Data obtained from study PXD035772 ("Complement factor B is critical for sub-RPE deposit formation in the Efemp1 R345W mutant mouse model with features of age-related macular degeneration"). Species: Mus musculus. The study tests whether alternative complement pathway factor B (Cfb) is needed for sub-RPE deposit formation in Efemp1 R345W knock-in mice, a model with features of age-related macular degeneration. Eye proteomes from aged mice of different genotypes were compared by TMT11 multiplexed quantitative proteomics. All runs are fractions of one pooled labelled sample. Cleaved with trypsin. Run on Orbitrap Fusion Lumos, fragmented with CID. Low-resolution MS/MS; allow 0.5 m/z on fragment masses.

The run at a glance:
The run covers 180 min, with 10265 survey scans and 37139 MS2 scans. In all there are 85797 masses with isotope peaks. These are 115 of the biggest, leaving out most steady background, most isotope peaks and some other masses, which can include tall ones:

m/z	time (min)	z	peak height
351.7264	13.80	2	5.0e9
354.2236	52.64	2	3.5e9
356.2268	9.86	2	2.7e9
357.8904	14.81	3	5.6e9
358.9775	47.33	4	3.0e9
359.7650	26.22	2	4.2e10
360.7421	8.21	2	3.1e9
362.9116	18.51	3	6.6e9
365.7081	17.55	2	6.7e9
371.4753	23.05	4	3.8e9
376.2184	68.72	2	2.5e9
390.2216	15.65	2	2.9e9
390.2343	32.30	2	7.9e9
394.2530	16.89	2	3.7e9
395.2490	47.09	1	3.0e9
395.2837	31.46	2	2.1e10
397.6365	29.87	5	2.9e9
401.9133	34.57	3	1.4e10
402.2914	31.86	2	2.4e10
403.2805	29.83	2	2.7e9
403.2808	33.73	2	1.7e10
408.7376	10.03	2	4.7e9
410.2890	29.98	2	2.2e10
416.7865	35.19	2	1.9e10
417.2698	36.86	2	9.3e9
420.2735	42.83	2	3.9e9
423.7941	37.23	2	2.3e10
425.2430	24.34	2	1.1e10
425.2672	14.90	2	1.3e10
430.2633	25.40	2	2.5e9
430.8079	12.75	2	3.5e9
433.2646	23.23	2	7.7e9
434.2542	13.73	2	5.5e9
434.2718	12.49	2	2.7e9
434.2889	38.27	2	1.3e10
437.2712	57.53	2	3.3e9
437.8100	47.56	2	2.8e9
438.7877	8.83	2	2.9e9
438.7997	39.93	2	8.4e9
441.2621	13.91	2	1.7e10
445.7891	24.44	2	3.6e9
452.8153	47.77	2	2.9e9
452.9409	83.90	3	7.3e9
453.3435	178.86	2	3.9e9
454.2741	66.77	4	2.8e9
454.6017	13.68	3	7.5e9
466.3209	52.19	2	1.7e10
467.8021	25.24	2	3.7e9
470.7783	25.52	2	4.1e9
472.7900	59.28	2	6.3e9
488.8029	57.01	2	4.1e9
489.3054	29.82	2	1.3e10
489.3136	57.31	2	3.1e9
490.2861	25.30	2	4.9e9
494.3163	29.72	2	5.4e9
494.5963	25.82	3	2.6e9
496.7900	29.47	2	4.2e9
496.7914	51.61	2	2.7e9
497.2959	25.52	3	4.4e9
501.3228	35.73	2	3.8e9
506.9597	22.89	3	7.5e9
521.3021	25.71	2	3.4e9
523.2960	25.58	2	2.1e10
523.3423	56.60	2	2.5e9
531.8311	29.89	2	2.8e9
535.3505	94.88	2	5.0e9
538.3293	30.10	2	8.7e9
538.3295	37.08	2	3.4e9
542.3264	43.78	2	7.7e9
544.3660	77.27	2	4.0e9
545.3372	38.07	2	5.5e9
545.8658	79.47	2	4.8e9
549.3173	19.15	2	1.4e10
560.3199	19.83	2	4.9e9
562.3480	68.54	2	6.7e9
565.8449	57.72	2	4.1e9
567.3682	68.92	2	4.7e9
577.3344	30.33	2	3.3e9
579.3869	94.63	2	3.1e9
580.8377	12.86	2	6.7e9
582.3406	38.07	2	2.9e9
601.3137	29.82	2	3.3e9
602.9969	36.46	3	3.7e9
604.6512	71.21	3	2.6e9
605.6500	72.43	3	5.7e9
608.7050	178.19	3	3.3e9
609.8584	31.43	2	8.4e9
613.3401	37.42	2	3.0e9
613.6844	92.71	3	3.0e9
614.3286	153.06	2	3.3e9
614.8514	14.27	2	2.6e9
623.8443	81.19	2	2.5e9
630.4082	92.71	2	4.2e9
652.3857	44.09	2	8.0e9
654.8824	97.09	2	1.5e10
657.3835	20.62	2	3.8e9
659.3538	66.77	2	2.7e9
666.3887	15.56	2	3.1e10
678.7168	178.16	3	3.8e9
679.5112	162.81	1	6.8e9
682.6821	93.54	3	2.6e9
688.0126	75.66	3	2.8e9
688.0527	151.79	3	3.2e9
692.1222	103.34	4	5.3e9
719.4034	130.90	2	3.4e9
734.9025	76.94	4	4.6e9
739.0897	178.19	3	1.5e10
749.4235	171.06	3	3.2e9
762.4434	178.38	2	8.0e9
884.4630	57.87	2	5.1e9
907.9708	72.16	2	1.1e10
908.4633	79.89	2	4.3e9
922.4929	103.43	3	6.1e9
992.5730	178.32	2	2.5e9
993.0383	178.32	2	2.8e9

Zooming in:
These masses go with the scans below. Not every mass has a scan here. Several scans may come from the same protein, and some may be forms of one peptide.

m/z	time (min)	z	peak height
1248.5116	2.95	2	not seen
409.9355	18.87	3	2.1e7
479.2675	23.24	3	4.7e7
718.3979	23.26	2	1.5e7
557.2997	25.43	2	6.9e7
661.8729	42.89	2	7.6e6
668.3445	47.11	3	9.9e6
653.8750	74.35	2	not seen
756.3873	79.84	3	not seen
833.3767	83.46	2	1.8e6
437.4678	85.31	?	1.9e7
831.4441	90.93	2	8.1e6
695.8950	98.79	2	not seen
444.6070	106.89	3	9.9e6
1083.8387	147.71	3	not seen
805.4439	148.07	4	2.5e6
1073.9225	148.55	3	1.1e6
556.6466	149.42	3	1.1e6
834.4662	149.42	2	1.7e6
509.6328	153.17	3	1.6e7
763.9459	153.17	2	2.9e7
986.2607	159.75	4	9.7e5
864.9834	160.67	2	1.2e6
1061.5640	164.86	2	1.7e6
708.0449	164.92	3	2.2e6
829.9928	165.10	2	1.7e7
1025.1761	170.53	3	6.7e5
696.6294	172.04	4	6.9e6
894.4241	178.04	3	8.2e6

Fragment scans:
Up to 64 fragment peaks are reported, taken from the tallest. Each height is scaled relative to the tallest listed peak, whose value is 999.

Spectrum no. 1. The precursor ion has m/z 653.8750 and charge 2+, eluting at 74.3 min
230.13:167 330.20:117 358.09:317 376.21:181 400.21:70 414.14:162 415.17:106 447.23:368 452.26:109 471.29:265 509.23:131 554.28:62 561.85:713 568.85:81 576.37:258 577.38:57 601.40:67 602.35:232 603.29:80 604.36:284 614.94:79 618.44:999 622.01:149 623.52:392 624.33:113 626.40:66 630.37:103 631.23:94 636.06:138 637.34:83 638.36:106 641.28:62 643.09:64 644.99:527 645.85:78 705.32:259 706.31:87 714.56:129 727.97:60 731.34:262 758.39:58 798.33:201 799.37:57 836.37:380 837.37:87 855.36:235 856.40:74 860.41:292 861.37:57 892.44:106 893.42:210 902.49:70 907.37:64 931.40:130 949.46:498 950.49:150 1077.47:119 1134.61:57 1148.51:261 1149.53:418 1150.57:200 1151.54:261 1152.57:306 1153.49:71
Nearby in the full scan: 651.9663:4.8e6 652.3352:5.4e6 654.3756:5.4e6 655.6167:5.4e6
Explained peaks:
m/z 376.21: y1 +K[TMT6plex]
m/z 447.23: y2 +A
m/z 576.37: y3 +E
m/z 705.32: y4 +E
m/z 836.37: y5 +M
m/z 949.46: y6 +L
m/z 358.09: b1 +[TMT6plex]-Q
m/z 471.29: b2 +L
m/z 602.35: b3 +M
m/z 731.34: b4 +E
m/z 860.41: b5 +E
m/z 931.40: b6 +A
m/z 330.20: a1
m/z 644.99: parent-18^2+
m/z 577.38: y3 13C
m/z 603.29: b3 13C
m/z 706.31: y4 13C
m/z 837.37: y5 13C
m/z 861.37: b5 13C
m/z 950.49: y6 13C
Likeliest peptide: [TMT6plex]-QLMEEAK[TMT6plex] (confidence 0.99)

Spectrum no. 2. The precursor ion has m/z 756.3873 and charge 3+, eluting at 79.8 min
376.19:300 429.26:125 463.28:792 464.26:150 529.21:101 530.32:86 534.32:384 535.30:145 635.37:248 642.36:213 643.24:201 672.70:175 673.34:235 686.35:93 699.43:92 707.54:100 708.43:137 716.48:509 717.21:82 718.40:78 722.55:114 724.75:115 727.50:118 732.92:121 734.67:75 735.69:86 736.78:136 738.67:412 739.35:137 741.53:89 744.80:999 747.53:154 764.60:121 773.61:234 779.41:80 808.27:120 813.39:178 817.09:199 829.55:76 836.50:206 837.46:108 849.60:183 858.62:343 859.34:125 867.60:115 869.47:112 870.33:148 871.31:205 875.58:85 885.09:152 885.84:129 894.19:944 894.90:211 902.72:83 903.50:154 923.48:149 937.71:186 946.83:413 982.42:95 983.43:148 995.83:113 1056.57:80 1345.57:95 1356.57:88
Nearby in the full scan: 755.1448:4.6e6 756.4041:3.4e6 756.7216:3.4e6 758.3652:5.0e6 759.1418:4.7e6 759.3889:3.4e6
Explained peaks:
m/z 376.19: y1 +K[TMT6plex]
m/z 463.28: y2 +S
m/z 534.32: y3 +A
m/z 635.37: y4 +T
m/z 779.41: y6 +GS
m/z 836.50: y7 +G
m/z 923.48: y8 +S
m/z 699.43: b5
m/z 813.39: b6 +N
m/z 716.48: b12^2+
m/z 744.80: b13^2+ +G
m/z 773.61: b14^2+ +G
m/z 817.09: b15^2+ +S
m/z 867.60: b16^2+ +T
m/z 946.83: b18^2+ +AS
m/z 707.54: b12-18^2+
m/z 858.62: b16-18^2+
m/z 894.19: b17-18^2+
m/z 464.26: y2 13C
m/z 535.30: y3 13C
m/z 837.46: y7 13C
Likeliest peptide: [TMT6plex]-AGLDLNSSDNQSGGSTASK[TMT6plex] (confidence 0.99)

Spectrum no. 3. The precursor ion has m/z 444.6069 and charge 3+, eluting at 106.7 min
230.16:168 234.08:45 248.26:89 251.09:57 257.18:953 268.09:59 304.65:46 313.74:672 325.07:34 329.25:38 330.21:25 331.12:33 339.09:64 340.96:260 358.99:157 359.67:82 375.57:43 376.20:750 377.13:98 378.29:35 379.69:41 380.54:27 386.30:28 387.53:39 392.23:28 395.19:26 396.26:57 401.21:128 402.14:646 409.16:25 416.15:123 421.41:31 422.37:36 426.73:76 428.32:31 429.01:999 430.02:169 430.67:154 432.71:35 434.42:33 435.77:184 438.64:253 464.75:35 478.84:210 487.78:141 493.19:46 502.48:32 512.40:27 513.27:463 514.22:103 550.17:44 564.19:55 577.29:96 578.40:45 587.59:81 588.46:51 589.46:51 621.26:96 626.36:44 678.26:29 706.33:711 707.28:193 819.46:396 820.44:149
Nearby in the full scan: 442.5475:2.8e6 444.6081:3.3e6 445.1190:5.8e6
Explained peaks:
m/z 376.20: y1 +K[TMT6plex]
m/z 513.27: y2 +H
m/z 257.18: y2^2+
m/z 626.36: y3 +I
m/z 313.74: y3^2+
m/z 329.25: b1 +[TMT6plex]-V
m/z 577.29: b3 +TF
m/z 706.33: b4 +E
m/z 819.46: b5 +I
m/z 478.84: b6^2+ +H
m/z 401.21: b5-18^2+
m/z 402.14: a2
m/z 438.64: parent-18^3+
m/z 377.13: y1 13C
m/z 514.22: y2 13C
m/z 578.40: b3 13C
m/z 707.28: b4 13C
m/z 820.44: b5 13C
Likeliest peptide: [TMT6plex]-VTFEIHK[TMT6plex] (confidence 0.80); alternatively something else (confidence 0.20)

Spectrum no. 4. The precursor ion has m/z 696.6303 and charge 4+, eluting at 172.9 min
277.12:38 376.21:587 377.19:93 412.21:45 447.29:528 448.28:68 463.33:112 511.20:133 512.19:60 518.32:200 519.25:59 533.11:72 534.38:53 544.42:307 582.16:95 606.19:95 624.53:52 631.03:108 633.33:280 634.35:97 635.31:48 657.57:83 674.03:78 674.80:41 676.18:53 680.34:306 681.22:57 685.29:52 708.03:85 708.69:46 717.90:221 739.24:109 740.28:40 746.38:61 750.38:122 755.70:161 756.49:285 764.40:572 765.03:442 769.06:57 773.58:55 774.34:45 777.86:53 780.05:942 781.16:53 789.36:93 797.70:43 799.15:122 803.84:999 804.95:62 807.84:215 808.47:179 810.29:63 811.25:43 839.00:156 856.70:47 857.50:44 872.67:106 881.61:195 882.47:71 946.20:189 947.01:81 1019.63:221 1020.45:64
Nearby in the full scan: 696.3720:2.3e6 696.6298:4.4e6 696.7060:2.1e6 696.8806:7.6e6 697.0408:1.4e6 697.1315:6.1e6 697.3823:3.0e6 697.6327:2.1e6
Explained peaks:
m/z 376.21: y1 +K[TMT6plex]
m/z 447.29: y2 +A
m/z 518.32: y3 +A
m/z 633.33: y4 +D
m/z 746.38: y5 +L
m/z 685.29: y10^2+
m/z 544.42: b5^2+
m/z 657.57: b7^2+ +PE
m/z 708.03: b8^2+ +T
m/z 764.40: b9^2+ +I
m/z 807.84: b10^2+ +S
m/z 881.61: b11^2+ +F
m/z 946.20: b12^2+ +E
m/z 1019.63: b13^2+ +M[Oxidation]
m/z 799.15: b10-18^2+
m/z 872.67: b11-18^2+
m/z 377.19: y1 13C
m/z 448.28: y2 13C
m/z 519.25: y3 13C
m/z 634.35: y4 13C
Likeliest peptide: [TMT6plex]-K[TMT6plex]EEEIPETISFEM[Oxidation]LDAAK[TMT6plex] (confidence 0.99)

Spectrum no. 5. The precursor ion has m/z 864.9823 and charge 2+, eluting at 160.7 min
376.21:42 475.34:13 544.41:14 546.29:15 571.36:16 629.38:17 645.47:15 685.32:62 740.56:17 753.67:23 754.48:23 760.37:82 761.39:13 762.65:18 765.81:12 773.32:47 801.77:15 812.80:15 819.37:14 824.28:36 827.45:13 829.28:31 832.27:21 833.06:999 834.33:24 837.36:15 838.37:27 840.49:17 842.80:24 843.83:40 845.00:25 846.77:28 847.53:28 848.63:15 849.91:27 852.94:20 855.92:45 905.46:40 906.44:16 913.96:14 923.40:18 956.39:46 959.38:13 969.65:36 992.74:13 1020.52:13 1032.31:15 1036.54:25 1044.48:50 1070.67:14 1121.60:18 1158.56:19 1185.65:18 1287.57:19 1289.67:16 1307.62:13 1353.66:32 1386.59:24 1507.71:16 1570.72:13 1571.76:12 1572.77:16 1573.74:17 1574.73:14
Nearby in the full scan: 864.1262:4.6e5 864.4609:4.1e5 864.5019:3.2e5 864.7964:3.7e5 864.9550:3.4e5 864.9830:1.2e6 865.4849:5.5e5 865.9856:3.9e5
Explained peaks:
m/z 376.21: y1 +K[TMT6plex]
m/z 475.34: y2 +V
m/z 969.65: y6
m/z 760.37: b5
m/z 1036.54: b7 +YL
m/z 905.46: b6-18
m/z 855.92: parent-18^2+
m/z 761.39: b5 13C
Likeliest peptide: [TMT6plex]-QSVTDYLM[Oxidation]AVK[TMT6plex] (confidence 0.90)

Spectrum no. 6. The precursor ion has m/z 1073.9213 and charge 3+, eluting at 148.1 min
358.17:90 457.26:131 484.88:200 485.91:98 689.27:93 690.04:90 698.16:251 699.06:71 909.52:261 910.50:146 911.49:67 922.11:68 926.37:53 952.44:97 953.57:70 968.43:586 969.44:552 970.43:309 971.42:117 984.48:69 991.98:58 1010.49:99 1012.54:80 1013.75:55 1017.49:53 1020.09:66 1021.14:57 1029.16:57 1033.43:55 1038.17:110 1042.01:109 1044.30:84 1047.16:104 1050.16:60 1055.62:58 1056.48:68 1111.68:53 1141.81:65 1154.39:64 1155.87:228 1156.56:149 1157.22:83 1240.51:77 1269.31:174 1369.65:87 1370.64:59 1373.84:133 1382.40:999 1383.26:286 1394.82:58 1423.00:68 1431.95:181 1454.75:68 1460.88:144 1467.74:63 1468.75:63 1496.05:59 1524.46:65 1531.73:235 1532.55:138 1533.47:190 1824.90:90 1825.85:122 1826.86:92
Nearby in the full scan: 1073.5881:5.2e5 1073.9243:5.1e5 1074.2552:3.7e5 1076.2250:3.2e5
Explained peaks:
m/z 909.52: y6
m/z 1394.82: y8 +QK[TMT6plex]
m/z 698.16: y8^2+
m/z 926.37: y12^2+
m/z 1240.51: y18^2+
m/z 358.17: b1 +[TMT6plex]-Q
m/z 457.26: b2 +V
m/z 1012.54: b8
m/z 1111.68: b9 +V
m/z 1467.74: b12 +QEV
m/z 1824.90: b15 +LED
m/z 1155.87: b17^2+ +QK[TMT6plex]
m/z 968.43: b16-18^2+
m/z 1369.65: b21-18^2+
m/z 984.48: a8
m/z 910.50: y6 13C
m/z 1468.75: b12 13C
m/z 1825.85: b15 13C
Likeliest peptide: [TMT6plex]-QVPEGGSQVQEVLEDQK[TMT6plex]PVSYSK[TMT6plex] picked at isotope +1 (confidence 0.50); alternatively [TMT6plex]-QVPEGGSQVQ[Deamidated]EVLEDQK[TMT6plex]PVSYSK[TMT6plex] (confidence 0.35); alternatively something else (confidence 0.15)
The extra dalton could be deamidation or an isotope peak.

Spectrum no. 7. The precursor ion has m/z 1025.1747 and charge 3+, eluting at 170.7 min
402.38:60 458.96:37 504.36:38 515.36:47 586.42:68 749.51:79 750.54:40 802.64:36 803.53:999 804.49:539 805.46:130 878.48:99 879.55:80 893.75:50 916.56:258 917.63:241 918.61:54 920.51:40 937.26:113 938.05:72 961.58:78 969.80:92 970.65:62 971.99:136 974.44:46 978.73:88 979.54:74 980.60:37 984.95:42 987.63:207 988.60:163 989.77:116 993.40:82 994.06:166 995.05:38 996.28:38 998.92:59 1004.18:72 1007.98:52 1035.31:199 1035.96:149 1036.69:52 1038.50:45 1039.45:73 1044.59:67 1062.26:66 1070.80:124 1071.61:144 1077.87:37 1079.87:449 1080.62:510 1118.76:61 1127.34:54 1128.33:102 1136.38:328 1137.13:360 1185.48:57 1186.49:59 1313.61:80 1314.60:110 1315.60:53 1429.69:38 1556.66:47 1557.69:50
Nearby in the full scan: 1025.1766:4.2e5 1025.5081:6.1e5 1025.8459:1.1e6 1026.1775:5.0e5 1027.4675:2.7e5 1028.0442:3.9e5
Explained peaks:
m/z 504.36: y2 +QK[TMT6plex]
m/z 803.53: y5 +PSD
m/z 916.56: y6 +L
m/z 458.96: y6^2+
m/z 515.36: b3 +[TMT6plex]-TAL
m/z 586.42: b4 +A
m/z 749.51: b5 +Y
m/z 878.48: b6 +E
m/z 1038.50: b7 +C[Carbamidomethyl]
m/z 1185.48: b8 +F
m/z 1313.61: b9 +Q
m/z 1556.66: b11 +DQ
m/z 937.26: b14^2+ +DNS
m/z 1079.87: b17^2+ +TLA
m/z 1136.38: b18^2+ +L
m/z 978.73: b15-18^2+
m/z 1035.31: b16-18^2+
m/z 1070.80: b17-18^2+
m/z 987.63: y7 or b15^2+
m/z 750.54: b5 13C
m/z 804.49: y5 13C
m/z 1557.69: b11 13C
Likeliest peptide: [TMT6plex]-TALAYEC[Carbamidomethyl]FQDQDNSTLALPSDQK[TMT6plex] (confidence 0.99)

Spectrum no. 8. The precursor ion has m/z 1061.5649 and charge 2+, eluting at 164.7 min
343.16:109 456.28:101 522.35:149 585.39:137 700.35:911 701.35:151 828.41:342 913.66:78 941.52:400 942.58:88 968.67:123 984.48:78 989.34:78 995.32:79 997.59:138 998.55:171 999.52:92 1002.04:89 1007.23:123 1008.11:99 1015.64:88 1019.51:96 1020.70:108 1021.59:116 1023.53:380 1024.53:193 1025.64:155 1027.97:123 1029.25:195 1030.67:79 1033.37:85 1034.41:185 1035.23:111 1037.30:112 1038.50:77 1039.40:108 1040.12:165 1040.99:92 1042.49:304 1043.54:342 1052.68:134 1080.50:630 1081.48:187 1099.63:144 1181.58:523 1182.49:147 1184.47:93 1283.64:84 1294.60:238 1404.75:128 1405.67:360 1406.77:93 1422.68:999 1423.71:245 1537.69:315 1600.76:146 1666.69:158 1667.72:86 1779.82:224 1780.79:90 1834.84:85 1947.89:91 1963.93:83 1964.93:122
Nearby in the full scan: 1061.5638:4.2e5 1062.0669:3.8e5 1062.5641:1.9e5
Explained peaks:
m/z 522.35: y4
m/z 1023.53: y9
m/z 1080.50: y10 +G
m/z 1181.58: y11 +T
m/z 1294.60: y12 +L
m/z 1422.68: y13 +Q
m/z 1537.69: y14 +D
m/z 1666.69: y15 +E
m/z 1779.82: y16 +L
m/z 343.16: b1 +[TMT6plex]-L
m/z 456.28: b2 +L
m/z 585.39: b3 +E
m/z 700.35: b4 +D
m/z 828.41: b5 +Q
m/z 941.52: b6 +L
m/z 1042.49: b7 +T
m/z 1099.63: b8 +G
m/z 1283.64: b10 +PS
m/z 1600.76: b13 +STE
m/z 1834.84: b15 +AY
m/z 1947.89: b16 +I
m/z 1404.75: y13-18
m/z 1405.67: y13-17
m/z 913.66: a6
m/z 1052.68: parent-18^2+
m/z 701.35: b4 13C
m/z 942.58: b6 13C
m/z 1081.48: y10 13C
m/z 1182.49: y11 13C
m/z 1406.77: y13-17 13C
m/z 1423.71: y13 13C
m/z 1667.72: y15 13C
m/z 1780.79: y16 13C
Likeliest peptide: [TMT6plex]-LLEDQLTGPSSTEAYIR (confidence 0.99)

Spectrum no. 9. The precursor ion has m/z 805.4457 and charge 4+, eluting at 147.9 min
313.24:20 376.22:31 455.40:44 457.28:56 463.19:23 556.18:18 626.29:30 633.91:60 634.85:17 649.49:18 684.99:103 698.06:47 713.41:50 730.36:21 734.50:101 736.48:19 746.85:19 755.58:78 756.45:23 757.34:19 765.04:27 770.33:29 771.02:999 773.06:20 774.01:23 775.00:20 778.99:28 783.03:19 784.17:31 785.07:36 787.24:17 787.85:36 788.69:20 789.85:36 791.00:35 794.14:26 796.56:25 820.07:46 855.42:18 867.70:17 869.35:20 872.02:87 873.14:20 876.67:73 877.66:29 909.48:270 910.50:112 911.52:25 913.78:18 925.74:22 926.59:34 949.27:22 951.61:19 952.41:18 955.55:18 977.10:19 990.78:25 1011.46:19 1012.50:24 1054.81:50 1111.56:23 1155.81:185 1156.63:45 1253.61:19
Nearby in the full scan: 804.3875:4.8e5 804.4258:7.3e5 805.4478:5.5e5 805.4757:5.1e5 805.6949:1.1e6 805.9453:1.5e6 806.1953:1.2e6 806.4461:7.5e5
Explained peaks:
m/z 376.22: y1 +K[TMT6plex]
m/z 463.19: y2 +S
m/z 626.29: y3 +Y
m/z 713.41: y4 +S
m/z 909.48: y6 +PV
m/z 455.40: y6^2+
m/z 633.91: y7^2+ +K[TMT6plex]
m/z 755.58: y9^2+ +DQ
m/z 820.07: y10^2+ +E
m/z 876.67: y11^2+ +L
m/z 457.28: b2 +[TMT6plex]-QV
m/z 1012.50: b8
m/z 1111.56: b9 +V
m/z 684.99: b11^2+ +QE
m/z 734.50: b12^2+ +V
m/z 1155.81: b17^2+
m/z 771.02: b17^3+
m/z 910.50: y6 13C
Likeliest peptide: [TMT6plex]-QVPEGGSQVQEVLEDQK[TMT6plex]PVSYSK[TMT6plex] (confidence 0.99)

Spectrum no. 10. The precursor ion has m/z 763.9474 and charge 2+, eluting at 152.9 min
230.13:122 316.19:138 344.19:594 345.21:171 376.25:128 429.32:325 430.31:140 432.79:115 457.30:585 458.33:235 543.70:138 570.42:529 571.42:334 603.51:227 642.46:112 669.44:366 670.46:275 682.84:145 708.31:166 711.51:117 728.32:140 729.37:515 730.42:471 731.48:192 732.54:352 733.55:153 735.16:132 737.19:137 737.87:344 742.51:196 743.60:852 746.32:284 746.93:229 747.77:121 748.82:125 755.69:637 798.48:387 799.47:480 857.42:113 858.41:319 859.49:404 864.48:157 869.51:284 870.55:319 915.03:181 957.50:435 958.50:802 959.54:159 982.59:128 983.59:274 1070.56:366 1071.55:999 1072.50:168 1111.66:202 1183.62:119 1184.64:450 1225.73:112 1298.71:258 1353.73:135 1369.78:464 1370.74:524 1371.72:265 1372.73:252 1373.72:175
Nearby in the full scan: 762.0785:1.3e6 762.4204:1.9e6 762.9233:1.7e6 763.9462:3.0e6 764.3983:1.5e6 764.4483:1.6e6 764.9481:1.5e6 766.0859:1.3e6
Explained peaks:
m/z 729.37: y6
m/z 858.41: y7 +E
m/z 957.50: y8 +V
m/z 1070.56: y9 +I
m/z 1183.62: y10 +I
m/z 344.19: b1 +[TMT6plex]-N
m/z 457.30: b2 +I
m/z 570.42: b3 +I
m/z 669.44: b4 +V
m/z 798.48: b5 +E
m/z 869.51: b6 +A
m/z 982.59: b7 +L
m/z 316.19: a1
m/z 429.32: a2
m/z 458.33: b2 13C
Likeliest peptide: [TMT6plex]-NIIVEALQNQR (confidence 0.99)

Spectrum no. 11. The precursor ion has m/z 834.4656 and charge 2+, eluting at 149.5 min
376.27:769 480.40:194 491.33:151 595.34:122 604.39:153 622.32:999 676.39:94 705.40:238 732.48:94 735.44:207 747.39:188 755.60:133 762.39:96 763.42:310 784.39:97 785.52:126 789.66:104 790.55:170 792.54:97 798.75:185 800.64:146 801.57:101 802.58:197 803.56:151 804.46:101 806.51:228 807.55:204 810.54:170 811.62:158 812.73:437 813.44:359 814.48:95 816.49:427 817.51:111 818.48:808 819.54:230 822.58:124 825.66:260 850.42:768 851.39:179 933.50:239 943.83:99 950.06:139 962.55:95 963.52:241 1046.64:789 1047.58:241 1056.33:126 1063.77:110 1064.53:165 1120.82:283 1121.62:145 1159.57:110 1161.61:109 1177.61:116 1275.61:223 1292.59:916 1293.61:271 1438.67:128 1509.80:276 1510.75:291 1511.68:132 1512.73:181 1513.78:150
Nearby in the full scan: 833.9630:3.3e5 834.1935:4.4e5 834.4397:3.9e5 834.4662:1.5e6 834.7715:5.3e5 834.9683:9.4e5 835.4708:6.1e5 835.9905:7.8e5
Explained peaks:
m/z 376.27: y1 +K[TMT6plex]
m/z 491.33: y2 +D
m/z 604.39: y3 +I
m/z 705.40: y4 +T
m/z 818.48: y5 +L
m/z 933.50: y6 +D
m/z 1046.64: y7 +I
m/z 1161.61: y8 +D
m/z 622.32: b3 +[TMT6plex]-YND
m/z 735.44: b4 +I
m/z 850.42: b5 +D
m/z 963.52: b6 +L
m/z 1064.53: b7 +T
m/z 1177.61: b8 +I
m/z 1292.59: b9 +D
m/z 1159.57: b8-18
m/z 1275.61: y9 or b9-17
m/z 825.66: parent-18^2+
m/z 819.54: y5 13C
m/z 851.39: b5 13C
m/z 1047.58: y7 13C
m/z 1293.61: b9 13C
Likeliest peptide: [TMT6plex]-YNDIDLTIDK[TMT6plex] (confidence 0.99)

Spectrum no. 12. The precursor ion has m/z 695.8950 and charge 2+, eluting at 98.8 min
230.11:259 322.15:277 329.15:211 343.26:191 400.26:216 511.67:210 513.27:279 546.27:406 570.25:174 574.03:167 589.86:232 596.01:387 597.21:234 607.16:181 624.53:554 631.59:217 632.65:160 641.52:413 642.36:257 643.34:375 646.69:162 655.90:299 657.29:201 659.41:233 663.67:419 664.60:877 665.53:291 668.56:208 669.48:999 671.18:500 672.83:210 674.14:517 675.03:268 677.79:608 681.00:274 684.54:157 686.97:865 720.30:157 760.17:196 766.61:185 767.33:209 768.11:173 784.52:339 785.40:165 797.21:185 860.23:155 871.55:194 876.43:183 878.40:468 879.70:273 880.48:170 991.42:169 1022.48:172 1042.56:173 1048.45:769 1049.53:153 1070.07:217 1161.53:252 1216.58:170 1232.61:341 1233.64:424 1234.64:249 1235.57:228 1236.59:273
Explained peaks:
m/z 607.16: y6
m/z 720.30: y7 +I
m/z 878.40: y9 +GT
m/z 991.42: y10 +L
m/z 1048.45: y11 +G
m/z 343.26: b1 +[TMT6plex]-L
m/z 400.26: b2 +G
m/z 513.27: b3 +L
m/z 570.25: b4 +G
m/z 784.52: b6 +TI
m/z 871.55: b7 +S
m/z 1042.56: b9 +GN
m/z 1216.58: b11 +SS
m/z 643.34: a5
m/z 686.97: parent-18^2+
m/z 785.40: b6 13C
m/z 1049.53: y11 13C
Likeliest peptide: [TMT6plex]-LGLGTISGNSSR (confidence 0.99)

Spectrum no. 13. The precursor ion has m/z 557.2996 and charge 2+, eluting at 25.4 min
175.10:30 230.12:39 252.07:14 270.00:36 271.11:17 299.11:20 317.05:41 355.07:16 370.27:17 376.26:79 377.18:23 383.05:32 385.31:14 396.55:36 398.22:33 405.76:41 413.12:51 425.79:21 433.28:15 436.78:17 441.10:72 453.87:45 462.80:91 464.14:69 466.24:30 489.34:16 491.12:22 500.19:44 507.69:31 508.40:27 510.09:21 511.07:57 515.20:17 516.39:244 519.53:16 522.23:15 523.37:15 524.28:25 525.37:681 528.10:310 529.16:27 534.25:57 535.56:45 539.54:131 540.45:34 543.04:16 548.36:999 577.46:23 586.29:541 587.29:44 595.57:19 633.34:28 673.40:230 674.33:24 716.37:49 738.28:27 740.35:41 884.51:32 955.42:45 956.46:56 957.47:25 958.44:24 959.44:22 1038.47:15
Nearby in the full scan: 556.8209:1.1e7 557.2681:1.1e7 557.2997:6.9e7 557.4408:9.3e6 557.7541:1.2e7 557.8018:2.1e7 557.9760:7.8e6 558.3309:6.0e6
Explained peaks:
m/z 376.26: y1 +K[TMT6plex]
m/z 489.34: y2 +L
m/z 586.29: y3 +P
m/z 673.40: y4 +S
m/z 405.76: y5^2+ +H
m/z 462.80: y6^2+ +N
m/z 441.10: b3 +[Acetyl]-M[Oxidation]NH
m/z 528.10: b4 +S
m/z 738.28: b6 +PL
m/z 510.09: b4-18
m/z 511.07: b4-17
m/z 413.12: a3
m/z 500.19: a4
m/z 548.36: parent-18^2+
m/z 377.18: y1 13C
m/z 529.16: b4 13C
m/z 587.29: y3 13C
m/z 674.33: y4 13C
Likeliest peptide: [Acetyl]-M[Oxidation]NHSPLK[TMT6plex] (confidence 0.99)

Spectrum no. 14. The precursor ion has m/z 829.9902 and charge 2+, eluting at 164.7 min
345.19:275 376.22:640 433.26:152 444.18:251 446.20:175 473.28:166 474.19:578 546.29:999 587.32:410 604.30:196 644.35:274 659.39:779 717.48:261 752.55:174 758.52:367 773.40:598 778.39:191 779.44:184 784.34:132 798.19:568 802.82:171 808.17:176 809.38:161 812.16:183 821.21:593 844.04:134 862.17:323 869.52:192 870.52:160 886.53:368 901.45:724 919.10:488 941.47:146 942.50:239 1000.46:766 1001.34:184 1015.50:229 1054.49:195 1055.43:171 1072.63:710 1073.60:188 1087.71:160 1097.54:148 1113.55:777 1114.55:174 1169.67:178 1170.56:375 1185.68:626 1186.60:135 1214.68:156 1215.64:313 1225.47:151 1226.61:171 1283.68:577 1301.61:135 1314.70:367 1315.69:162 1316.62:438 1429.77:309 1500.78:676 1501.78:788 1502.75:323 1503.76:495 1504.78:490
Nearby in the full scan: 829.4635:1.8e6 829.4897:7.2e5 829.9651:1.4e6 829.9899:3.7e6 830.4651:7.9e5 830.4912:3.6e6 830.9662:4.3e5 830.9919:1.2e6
Explained peaks:
m/z 376.22: y1 +K[TMT6plex]
m/z 546.29: y3 +GL
m/z 659.39: y4 +L
m/z 758.52: y5 +V
m/z 886.53: y6 +Q
m/z 1015.50: y7 +E
m/z 1072.63: y8 +G
m/z 1185.68: y9 +L
m/z 1314.70: y10 +E
m/z 345.19: b1 +[TMT6plex]-D
m/z 474.19: b2 +E
m/z 587.32: b3 +L
m/z 644.35: b4 +G
m/z 773.40: b5 +E
m/z 901.45: b6 +Q
m/z 1000.46: b7 +V
m/z 1113.55: b8 +L
m/z 1170.56: b9 +G
m/z 1283.68: b10 +L
m/z 869.52: y6-17
m/z 446.20: a2
m/z 821.21: parent-18^2+
m/z 1001.34: b7 13C
m/z 1073.60: y8 13C
m/z 1114.55: b8 13C
m/z 1186.60: y9 13C
m/z 1315.69: y10 13C
Likeliest peptide: [TMT6plex]-DELGEQVLGLK[TMT6plex] (confidence 0.99)

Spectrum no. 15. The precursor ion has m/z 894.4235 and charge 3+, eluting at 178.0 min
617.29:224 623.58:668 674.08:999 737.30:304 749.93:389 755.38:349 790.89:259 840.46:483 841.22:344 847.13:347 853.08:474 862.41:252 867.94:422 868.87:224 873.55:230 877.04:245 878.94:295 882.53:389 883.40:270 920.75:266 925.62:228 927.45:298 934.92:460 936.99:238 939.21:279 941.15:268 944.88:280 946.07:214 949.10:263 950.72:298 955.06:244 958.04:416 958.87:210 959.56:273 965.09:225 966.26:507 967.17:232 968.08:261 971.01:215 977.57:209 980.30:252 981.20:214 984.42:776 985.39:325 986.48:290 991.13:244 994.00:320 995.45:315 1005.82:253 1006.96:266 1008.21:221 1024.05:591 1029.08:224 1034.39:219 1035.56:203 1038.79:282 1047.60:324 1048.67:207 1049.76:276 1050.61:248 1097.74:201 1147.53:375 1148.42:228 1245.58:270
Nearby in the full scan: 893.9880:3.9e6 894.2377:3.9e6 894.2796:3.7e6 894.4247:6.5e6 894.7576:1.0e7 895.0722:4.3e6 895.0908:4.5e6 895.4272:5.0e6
Explained peaks:
m/z 737.30: y6
m/z 927.45: y7 +W[Trp->Kynurenin]
m/z 984.42: y8 +G
m/z 1147.53: y9 +Y
m/z 873.55: b6
m/z 1245.58: b9 +C[Carbamidomethyl]IV
m/z 674.08: b10^2+ +T
m/z 840.46: b13-18^2+
m/z 985.39: y8 13C
m/z 1148.42: y9 13C
Likeliest peptide: [TMT6plex]-LVSSPC[Carbamidomethyl]C[Carbamidomethyl]IVTSTYGW[Trp->Kynurenin]TANM[Oxidation]ER (confidence 0.35); alternatively something else (confidence 0.65)

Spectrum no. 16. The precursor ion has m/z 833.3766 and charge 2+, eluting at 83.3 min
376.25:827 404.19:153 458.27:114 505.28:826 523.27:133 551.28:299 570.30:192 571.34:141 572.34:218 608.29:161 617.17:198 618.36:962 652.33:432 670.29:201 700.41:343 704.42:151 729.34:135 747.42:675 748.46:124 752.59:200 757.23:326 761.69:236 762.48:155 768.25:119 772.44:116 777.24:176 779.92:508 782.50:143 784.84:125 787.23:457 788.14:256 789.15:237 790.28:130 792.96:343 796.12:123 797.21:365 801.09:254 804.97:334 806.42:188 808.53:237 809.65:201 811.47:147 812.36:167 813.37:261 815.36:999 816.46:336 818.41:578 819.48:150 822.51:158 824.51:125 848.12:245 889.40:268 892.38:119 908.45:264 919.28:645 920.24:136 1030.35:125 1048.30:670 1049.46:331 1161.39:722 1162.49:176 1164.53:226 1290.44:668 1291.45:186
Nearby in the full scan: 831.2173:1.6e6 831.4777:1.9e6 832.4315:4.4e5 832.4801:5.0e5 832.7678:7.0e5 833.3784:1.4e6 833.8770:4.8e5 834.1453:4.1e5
Explained peaks:
m/z 376.25: y1 +K[TMT6plex]
m/z 505.28: y2 +E
m/z 618.36: y3 +L
m/z 747.42: y4 +E
m/z 818.41: y5 +A
m/z 889.40: y6 +A
m/z 1164.53: y8 +DC[Carbamidomethyl]
m/z 704.42: y10^2+ +DQ
m/z 617.17: b5
m/z 777.24: b6 +C[Carbamidomethyl]
m/z 848.12: b7 +A
m/z 919.28: b8 +A
m/z 1048.30: b9 +E
m/z 1161.39: b10 +L
m/z 1290.44: b11 +E
m/z 1030.35: b9-18
m/z 824.51: parent-18^2+
m/z 748.46: y4 13C
m/z 819.48: y5 13C
m/z 920.24: b8 13C
m/z 1162.49: b10 13C
m/z 1291.45: b11 13C
Likeliest peptide: [Acetyl]-TDDQDC[Carbamidomethyl]AAELEK[TMT6plex] (confidence 0.99)

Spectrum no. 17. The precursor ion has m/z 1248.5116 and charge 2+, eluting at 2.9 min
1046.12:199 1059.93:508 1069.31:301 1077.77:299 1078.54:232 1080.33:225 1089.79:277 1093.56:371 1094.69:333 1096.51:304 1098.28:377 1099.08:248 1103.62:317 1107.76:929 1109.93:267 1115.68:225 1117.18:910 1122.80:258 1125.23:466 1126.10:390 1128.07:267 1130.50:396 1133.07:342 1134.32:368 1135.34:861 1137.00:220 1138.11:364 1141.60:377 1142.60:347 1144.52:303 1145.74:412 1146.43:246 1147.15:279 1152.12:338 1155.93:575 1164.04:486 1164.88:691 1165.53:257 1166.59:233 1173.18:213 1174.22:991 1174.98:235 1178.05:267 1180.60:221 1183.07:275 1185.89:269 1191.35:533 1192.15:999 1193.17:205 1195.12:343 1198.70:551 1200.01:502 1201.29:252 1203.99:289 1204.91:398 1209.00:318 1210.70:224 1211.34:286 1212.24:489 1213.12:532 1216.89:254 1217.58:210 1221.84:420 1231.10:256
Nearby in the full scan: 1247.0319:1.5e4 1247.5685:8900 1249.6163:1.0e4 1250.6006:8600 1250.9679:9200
Explained peaks: none
Likeliest peptide: no confident match

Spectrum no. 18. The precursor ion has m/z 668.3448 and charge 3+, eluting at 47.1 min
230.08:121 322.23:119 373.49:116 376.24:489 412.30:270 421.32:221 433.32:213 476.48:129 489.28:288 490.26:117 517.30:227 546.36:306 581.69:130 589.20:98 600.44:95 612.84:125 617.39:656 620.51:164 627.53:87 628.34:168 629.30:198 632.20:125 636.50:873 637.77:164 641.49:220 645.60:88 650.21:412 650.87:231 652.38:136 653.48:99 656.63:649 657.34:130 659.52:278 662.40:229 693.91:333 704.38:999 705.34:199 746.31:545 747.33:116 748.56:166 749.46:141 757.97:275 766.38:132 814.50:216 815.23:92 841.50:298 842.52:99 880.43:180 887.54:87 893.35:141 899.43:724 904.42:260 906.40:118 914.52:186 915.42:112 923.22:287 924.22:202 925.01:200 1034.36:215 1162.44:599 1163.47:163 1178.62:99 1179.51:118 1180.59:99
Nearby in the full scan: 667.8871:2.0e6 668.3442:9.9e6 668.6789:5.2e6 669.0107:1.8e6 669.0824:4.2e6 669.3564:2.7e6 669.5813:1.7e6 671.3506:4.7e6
Explained peaks:
m/z 376.24: y1 +K[TMT6plex]
m/z 489.28: y2 +L
m/z 617.39: y3 +Q
m/z 704.38: y4 +S
m/z 841.50: y5 +H
m/z 421.32: y5^2+
m/z 629.30: y8^2+ +C[Carbamidomethyl]QQ
m/z 746.31: b4
m/z 906.40: b5 +C[Carbamidomethyl]
m/z 1034.36: b6 +Q
m/z 1162.44: b7 +Q
m/z 581.69: b7^2+
m/z 650.21: b8^2+ +H
m/z 757.97: b10^2+ +SQ
m/z 814.50: b11^2+ +L
m/z 589.20: a3
m/z 693.91: y9^2+ or b9^2+
m/z 662.40: parent-18^3+
m/z 490.26: y2 13C
m/z 705.34: y4 13C
m/z 747.33: b4 13C
m/z 842.52: y5 13C
m/z 1163.47: b7 13C
Likeliest peptide: [TMT6plex]-NC[Carbamidomethyl]LEC[Carbamidomethyl]QQHSQLK[TMT6plex] (confidence 0.99)

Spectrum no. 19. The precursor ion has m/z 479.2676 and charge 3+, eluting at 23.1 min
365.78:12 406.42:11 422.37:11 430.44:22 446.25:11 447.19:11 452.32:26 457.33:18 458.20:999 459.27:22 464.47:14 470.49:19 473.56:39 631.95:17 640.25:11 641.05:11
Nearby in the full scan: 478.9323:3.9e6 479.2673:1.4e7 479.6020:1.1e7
Explained peaks:
m/z 473.56: parent-18^3+
Likeliest peptide: [TMT6plex]-RASGELM[Oxidation]TVAR (confidence 0.90)

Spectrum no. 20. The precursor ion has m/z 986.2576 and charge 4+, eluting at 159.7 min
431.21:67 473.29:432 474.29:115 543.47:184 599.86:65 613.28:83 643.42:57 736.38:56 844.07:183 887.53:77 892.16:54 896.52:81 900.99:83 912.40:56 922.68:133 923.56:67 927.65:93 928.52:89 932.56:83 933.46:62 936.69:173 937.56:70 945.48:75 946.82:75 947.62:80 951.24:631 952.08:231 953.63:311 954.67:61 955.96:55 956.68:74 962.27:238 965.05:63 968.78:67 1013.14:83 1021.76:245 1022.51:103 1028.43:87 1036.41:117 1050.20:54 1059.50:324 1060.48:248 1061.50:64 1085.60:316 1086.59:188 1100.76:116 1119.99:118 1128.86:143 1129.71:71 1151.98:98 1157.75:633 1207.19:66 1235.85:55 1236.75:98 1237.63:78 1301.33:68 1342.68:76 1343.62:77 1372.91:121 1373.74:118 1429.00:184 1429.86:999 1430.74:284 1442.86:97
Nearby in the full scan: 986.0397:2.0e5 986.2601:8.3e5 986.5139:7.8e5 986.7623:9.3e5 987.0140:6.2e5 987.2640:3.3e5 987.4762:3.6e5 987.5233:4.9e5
Explained peaks:
m/z 473.29: y2 +PK[TMT6plex]
m/z 643.42: y4 +GL
m/z 887.53: y6 +DE
m/z 1085.60: y8 +PT
m/z 543.47: y8^2+
m/z 599.86: y9^2+ +L
m/z 922.68: y16^2+
m/z 951.24: y17^2+ +G
m/z 1036.41: y19^2+ +VA
m/z 1128.86: y22^2+ +GGA
m/z 431.21: b2 +[TMT6plex]-NS
m/z 896.52: b7
m/z 1059.50: b8 +Y
m/z 1342.68: b11 +PSV
m/z 844.07: b14^2+ +ENT
m/z 1021.76: b19^2+
m/z 1050.20: b20^2+ +G
m/z 1372.91: b27^2+
m/z 1429.00: b28^2+ +L
m/z 474.29: y2 13C
m/z 1060.48: b8 13C
m/z 1086.59: y8 13C
m/z 1343.62: b11 13C
Likeliest peptide: [TMT6plex]-NSPPPSSYPSVENTGGAVAGPHPGGSLLPTDEGLPK[TMT6plex] (confidence 0.90)

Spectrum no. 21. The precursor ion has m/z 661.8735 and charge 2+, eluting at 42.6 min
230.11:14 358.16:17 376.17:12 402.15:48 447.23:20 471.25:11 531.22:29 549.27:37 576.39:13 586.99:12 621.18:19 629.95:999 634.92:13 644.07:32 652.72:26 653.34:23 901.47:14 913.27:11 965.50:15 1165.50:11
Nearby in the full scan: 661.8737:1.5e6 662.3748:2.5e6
Relative to scan 1, the neutral mass is about 16.00 Da heavier. The peaks in common include scan 1's b2, y1, y2 and y3.
Explained peaks:
m/z 376.17: y1 +K[TMT6plex]
m/z 447.23: y2 +A
m/z 576.39: y3 +E
m/z 471.25: b2 +[TMT6plex]-QL
m/z 652.72: parent-18^2+
Likeliest peptide: [TMT6plex]-QLM[Oxidation]EEAK[TMT6plex] (confidence 0.90)

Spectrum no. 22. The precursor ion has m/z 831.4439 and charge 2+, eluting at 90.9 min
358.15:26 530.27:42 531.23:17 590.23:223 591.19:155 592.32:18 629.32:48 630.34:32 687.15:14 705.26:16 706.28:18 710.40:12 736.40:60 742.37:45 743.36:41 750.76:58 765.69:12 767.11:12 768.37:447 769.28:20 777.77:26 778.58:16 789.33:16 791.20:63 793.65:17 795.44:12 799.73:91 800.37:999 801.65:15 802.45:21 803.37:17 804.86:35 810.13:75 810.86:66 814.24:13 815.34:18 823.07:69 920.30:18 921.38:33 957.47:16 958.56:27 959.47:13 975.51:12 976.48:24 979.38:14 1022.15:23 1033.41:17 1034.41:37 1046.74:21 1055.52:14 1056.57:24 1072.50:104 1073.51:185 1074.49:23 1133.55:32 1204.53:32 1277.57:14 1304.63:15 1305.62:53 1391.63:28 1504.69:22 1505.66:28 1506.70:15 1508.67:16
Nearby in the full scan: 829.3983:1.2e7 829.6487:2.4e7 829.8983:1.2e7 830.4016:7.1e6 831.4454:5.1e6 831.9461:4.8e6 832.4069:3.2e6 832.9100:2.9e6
Explained peaks:
m/z 590.23: y5
m/z 358.15: b1 +[TMT6plex]-Q
m/z 530.27: b3 +TA
m/z 629.32: b4 +V
m/z 742.37: b5 +I
m/z 957.47: b7 +TN
m/z 1072.50: b8 +N[Deamidated]
m/z 531.23: b3 13C
Likeliest peptide: [TMT6plex]-QTAVITNN[Deamidated]GFNPR (confidence 0.65); alternatively something else (confidence 0.35)

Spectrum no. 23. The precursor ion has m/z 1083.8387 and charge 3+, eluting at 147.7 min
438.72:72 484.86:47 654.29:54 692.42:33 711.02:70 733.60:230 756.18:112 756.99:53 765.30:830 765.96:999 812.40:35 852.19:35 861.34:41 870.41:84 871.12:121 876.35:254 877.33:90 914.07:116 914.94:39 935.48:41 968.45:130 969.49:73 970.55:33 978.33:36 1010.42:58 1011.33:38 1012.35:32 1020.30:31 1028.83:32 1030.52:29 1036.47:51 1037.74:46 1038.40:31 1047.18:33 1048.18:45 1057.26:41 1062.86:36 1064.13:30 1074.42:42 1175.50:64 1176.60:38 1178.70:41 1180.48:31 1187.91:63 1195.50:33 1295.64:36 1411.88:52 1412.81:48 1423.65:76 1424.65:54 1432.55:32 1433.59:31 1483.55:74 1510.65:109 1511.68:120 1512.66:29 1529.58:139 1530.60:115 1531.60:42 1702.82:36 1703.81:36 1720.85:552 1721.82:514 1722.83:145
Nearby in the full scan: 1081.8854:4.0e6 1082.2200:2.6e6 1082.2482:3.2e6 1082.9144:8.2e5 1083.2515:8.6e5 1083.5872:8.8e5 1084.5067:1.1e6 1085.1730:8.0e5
Explained peaks:
m/z 876.35: y7
m/z 438.72: y7^2+
m/z 1074.42: y9 +PT
m/z 1175.50: y10 +T
m/z 1432.55: y12 +PC[Carbamidomethyl]
m/z 1529.58: y13 +P
m/z 765.30: y13^2+
m/z 870.41: y15^2+ +PL
m/z 914.07: y16^2+ +S
m/z 1064.13: y19^2+ +GDQ
m/z 692.42: b4
m/z 935.48: b6 +DQ
m/z 1036.47: b7 +T
m/z 1180.48: b9 +SG
m/z 1295.64: b10 +D
m/z 1423.65: b11 +Q
m/z 1510.65: b12 +S
m/z 1720.85: b14 +PL
m/z 1511.68: y13-18
m/z 1702.82: b14-18
m/z 1178.70: b20-18^2+
m/z 756.18: y13-18^2+ or b12^2+
m/z 877.33: y7 13C
m/z 1176.60: y10 13C
m/z 1424.65: b11 13C
m/z 1433.59: y12 13C
m/z 1512.66: y13-18 13C
m/z 1530.60: y13 13C
m/z 1721.82: b14 13C
Likeliest peptide: [TMT6plex]-YSLVDQTSGDQSPLPPC[Carbamidomethyl]TPTPPC[Carbamidomethyl]AEM[Oxidation]R (confidence 0.99)

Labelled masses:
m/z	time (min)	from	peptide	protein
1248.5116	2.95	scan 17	unknown	-
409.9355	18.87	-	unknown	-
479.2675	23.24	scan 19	[TMT6plex]-RASGELM[Oxidation]TVAR	Gclc
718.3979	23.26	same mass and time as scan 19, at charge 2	[TMT6plex]-RASGELM[Oxidation]TVAR	Gclc
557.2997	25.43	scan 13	[Acetyl]-M[Oxidation]NHSPLK[TMT6plex]	Pkp1
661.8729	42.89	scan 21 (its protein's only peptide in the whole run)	[TMT6plex]-QLM[Oxidation]EEAK[TMT6plex]	Prr33 (rests on one peptide)
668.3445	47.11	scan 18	[TMT6plex]-NC[Carbamidomethyl]LEC[Carbamidomethyl]QQHSQLK[TMT6plex]	Lrba
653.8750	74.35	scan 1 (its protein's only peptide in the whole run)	[TMT6plex]-QLMEEAK[TMT6plex]	Prr33 (rests on one peptide)
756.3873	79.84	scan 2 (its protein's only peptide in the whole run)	[TMT6plex]-AGLDLNSSDNQSGGSTASK[TMT6plex]	Ddx3x (rests on one peptide)
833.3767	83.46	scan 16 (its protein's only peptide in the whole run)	[Acetyl]-TDDQDC[Carbamidomethyl]AAELEK[TMT6plex]	Casp7 (rests on one peptide)
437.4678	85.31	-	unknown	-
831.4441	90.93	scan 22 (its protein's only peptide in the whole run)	[TMT6plex]-QTAVITNN[Deamidated]GFNPR (uncertain)	Plcd1, if the peptide is right (rests on one peptide)
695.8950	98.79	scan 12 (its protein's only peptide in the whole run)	[TMT6plex]-LGLGTISGNSSR	Sbf2 (rests on one peptide)
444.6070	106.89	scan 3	[TMT6plex]-VTFEIHK[TMT6plex] (uncertain)	Lrba, if the peptide is right
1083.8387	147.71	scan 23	[TMT6plex]-YSLVDQTSGDQSPLPPC[Carbamidomethyl]TPTPPC[Carbamidomethyl]AEM[Oxidation]R	Ptpn11
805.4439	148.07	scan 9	[TMT6plex]-QVPEGGSQVQEVLEDQK[TMT6plex]PVSYSK[TMT6plex]	Ndufv3
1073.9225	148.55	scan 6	[TMT6plex]-QVPEGGSQVQEVLEDQK[TMT6plex]PVSYSK[TMT6plex] picked at isotope +1 (uncertain)	Ndufv3
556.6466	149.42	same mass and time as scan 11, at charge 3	[TMT6plex]-YNDIDLTIDK[TMT6plex]	Gclc
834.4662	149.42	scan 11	[TMT6plex]-YNDIDLTIDK[TMT6plex]	Gclc
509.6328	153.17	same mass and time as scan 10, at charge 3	[TMT6plex]-NIIVEALQNQR	Fn1
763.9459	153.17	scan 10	[TMT6plex]-NIIVEALQNQR	Fn1
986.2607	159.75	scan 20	[TMT6plex]-NSPPPSSYPSVENTGGAVAGPHPGGSLLPTDEGLPK[TMT6plex]	Ndufv3
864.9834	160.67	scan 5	[TMT6plex]-QSVTDYLM[Oxidation]AVK[TMT6plex]	Mtmr7
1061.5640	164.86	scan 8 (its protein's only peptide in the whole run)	[TMT6plex]-LLEDQLTGPSSTEAYIR	Plcd1 (rests on one peptide)
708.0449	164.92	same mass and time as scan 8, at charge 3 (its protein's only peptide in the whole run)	[TMT6plex]-LLEDQLTGPSSTEAYIR	Plcd1 (rests on one peptide)
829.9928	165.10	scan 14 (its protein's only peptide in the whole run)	[TMT6plex]-DELGEQVLGLK[TMT6plex]	Rnf40 (rests on one peptide)
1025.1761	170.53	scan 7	[TMT6plex]-TALAYEC[Carbamidomethyl]FQDQDNSTLALPSDQK[TMT6plex]	Pkp1
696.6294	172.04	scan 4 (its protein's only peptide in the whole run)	[TMT6plex]-K[TMT6plex]EEEIPETISFEM[Oxidation]LDAAK[TMT6plex]	Fam162a (rests on one peptide)
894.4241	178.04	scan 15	[TMT6plex]-LVSSPC[Carbamidomethyl]C[Carbamidomethyl]IVTSTYGW[Trp->Kynurenin]TANM[Oxidation]ER (only a guess)	Hsp90ab1, if the peptide is right

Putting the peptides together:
- Scans 6, 9 and 20: 2 peptides of NADH dehydrogenase (Ubiquinone) flavoprotein 3 (Ndufv3, Q91WP8). These scans cover residues 79-114 and 356-378 of its 469 residues.
- Scans 7 and 13: 2 peptides of Plakophilin-1 (Pkp1, P97350). These scans cover residues 1-30 of its 728 residues.
- Scans 11 and 19: 2 peptides of Glutamate--cysteine ligase catalytic subunit (Gclc, P97494). These scans cover residues 343-352 and 565-575 of its 637 residues.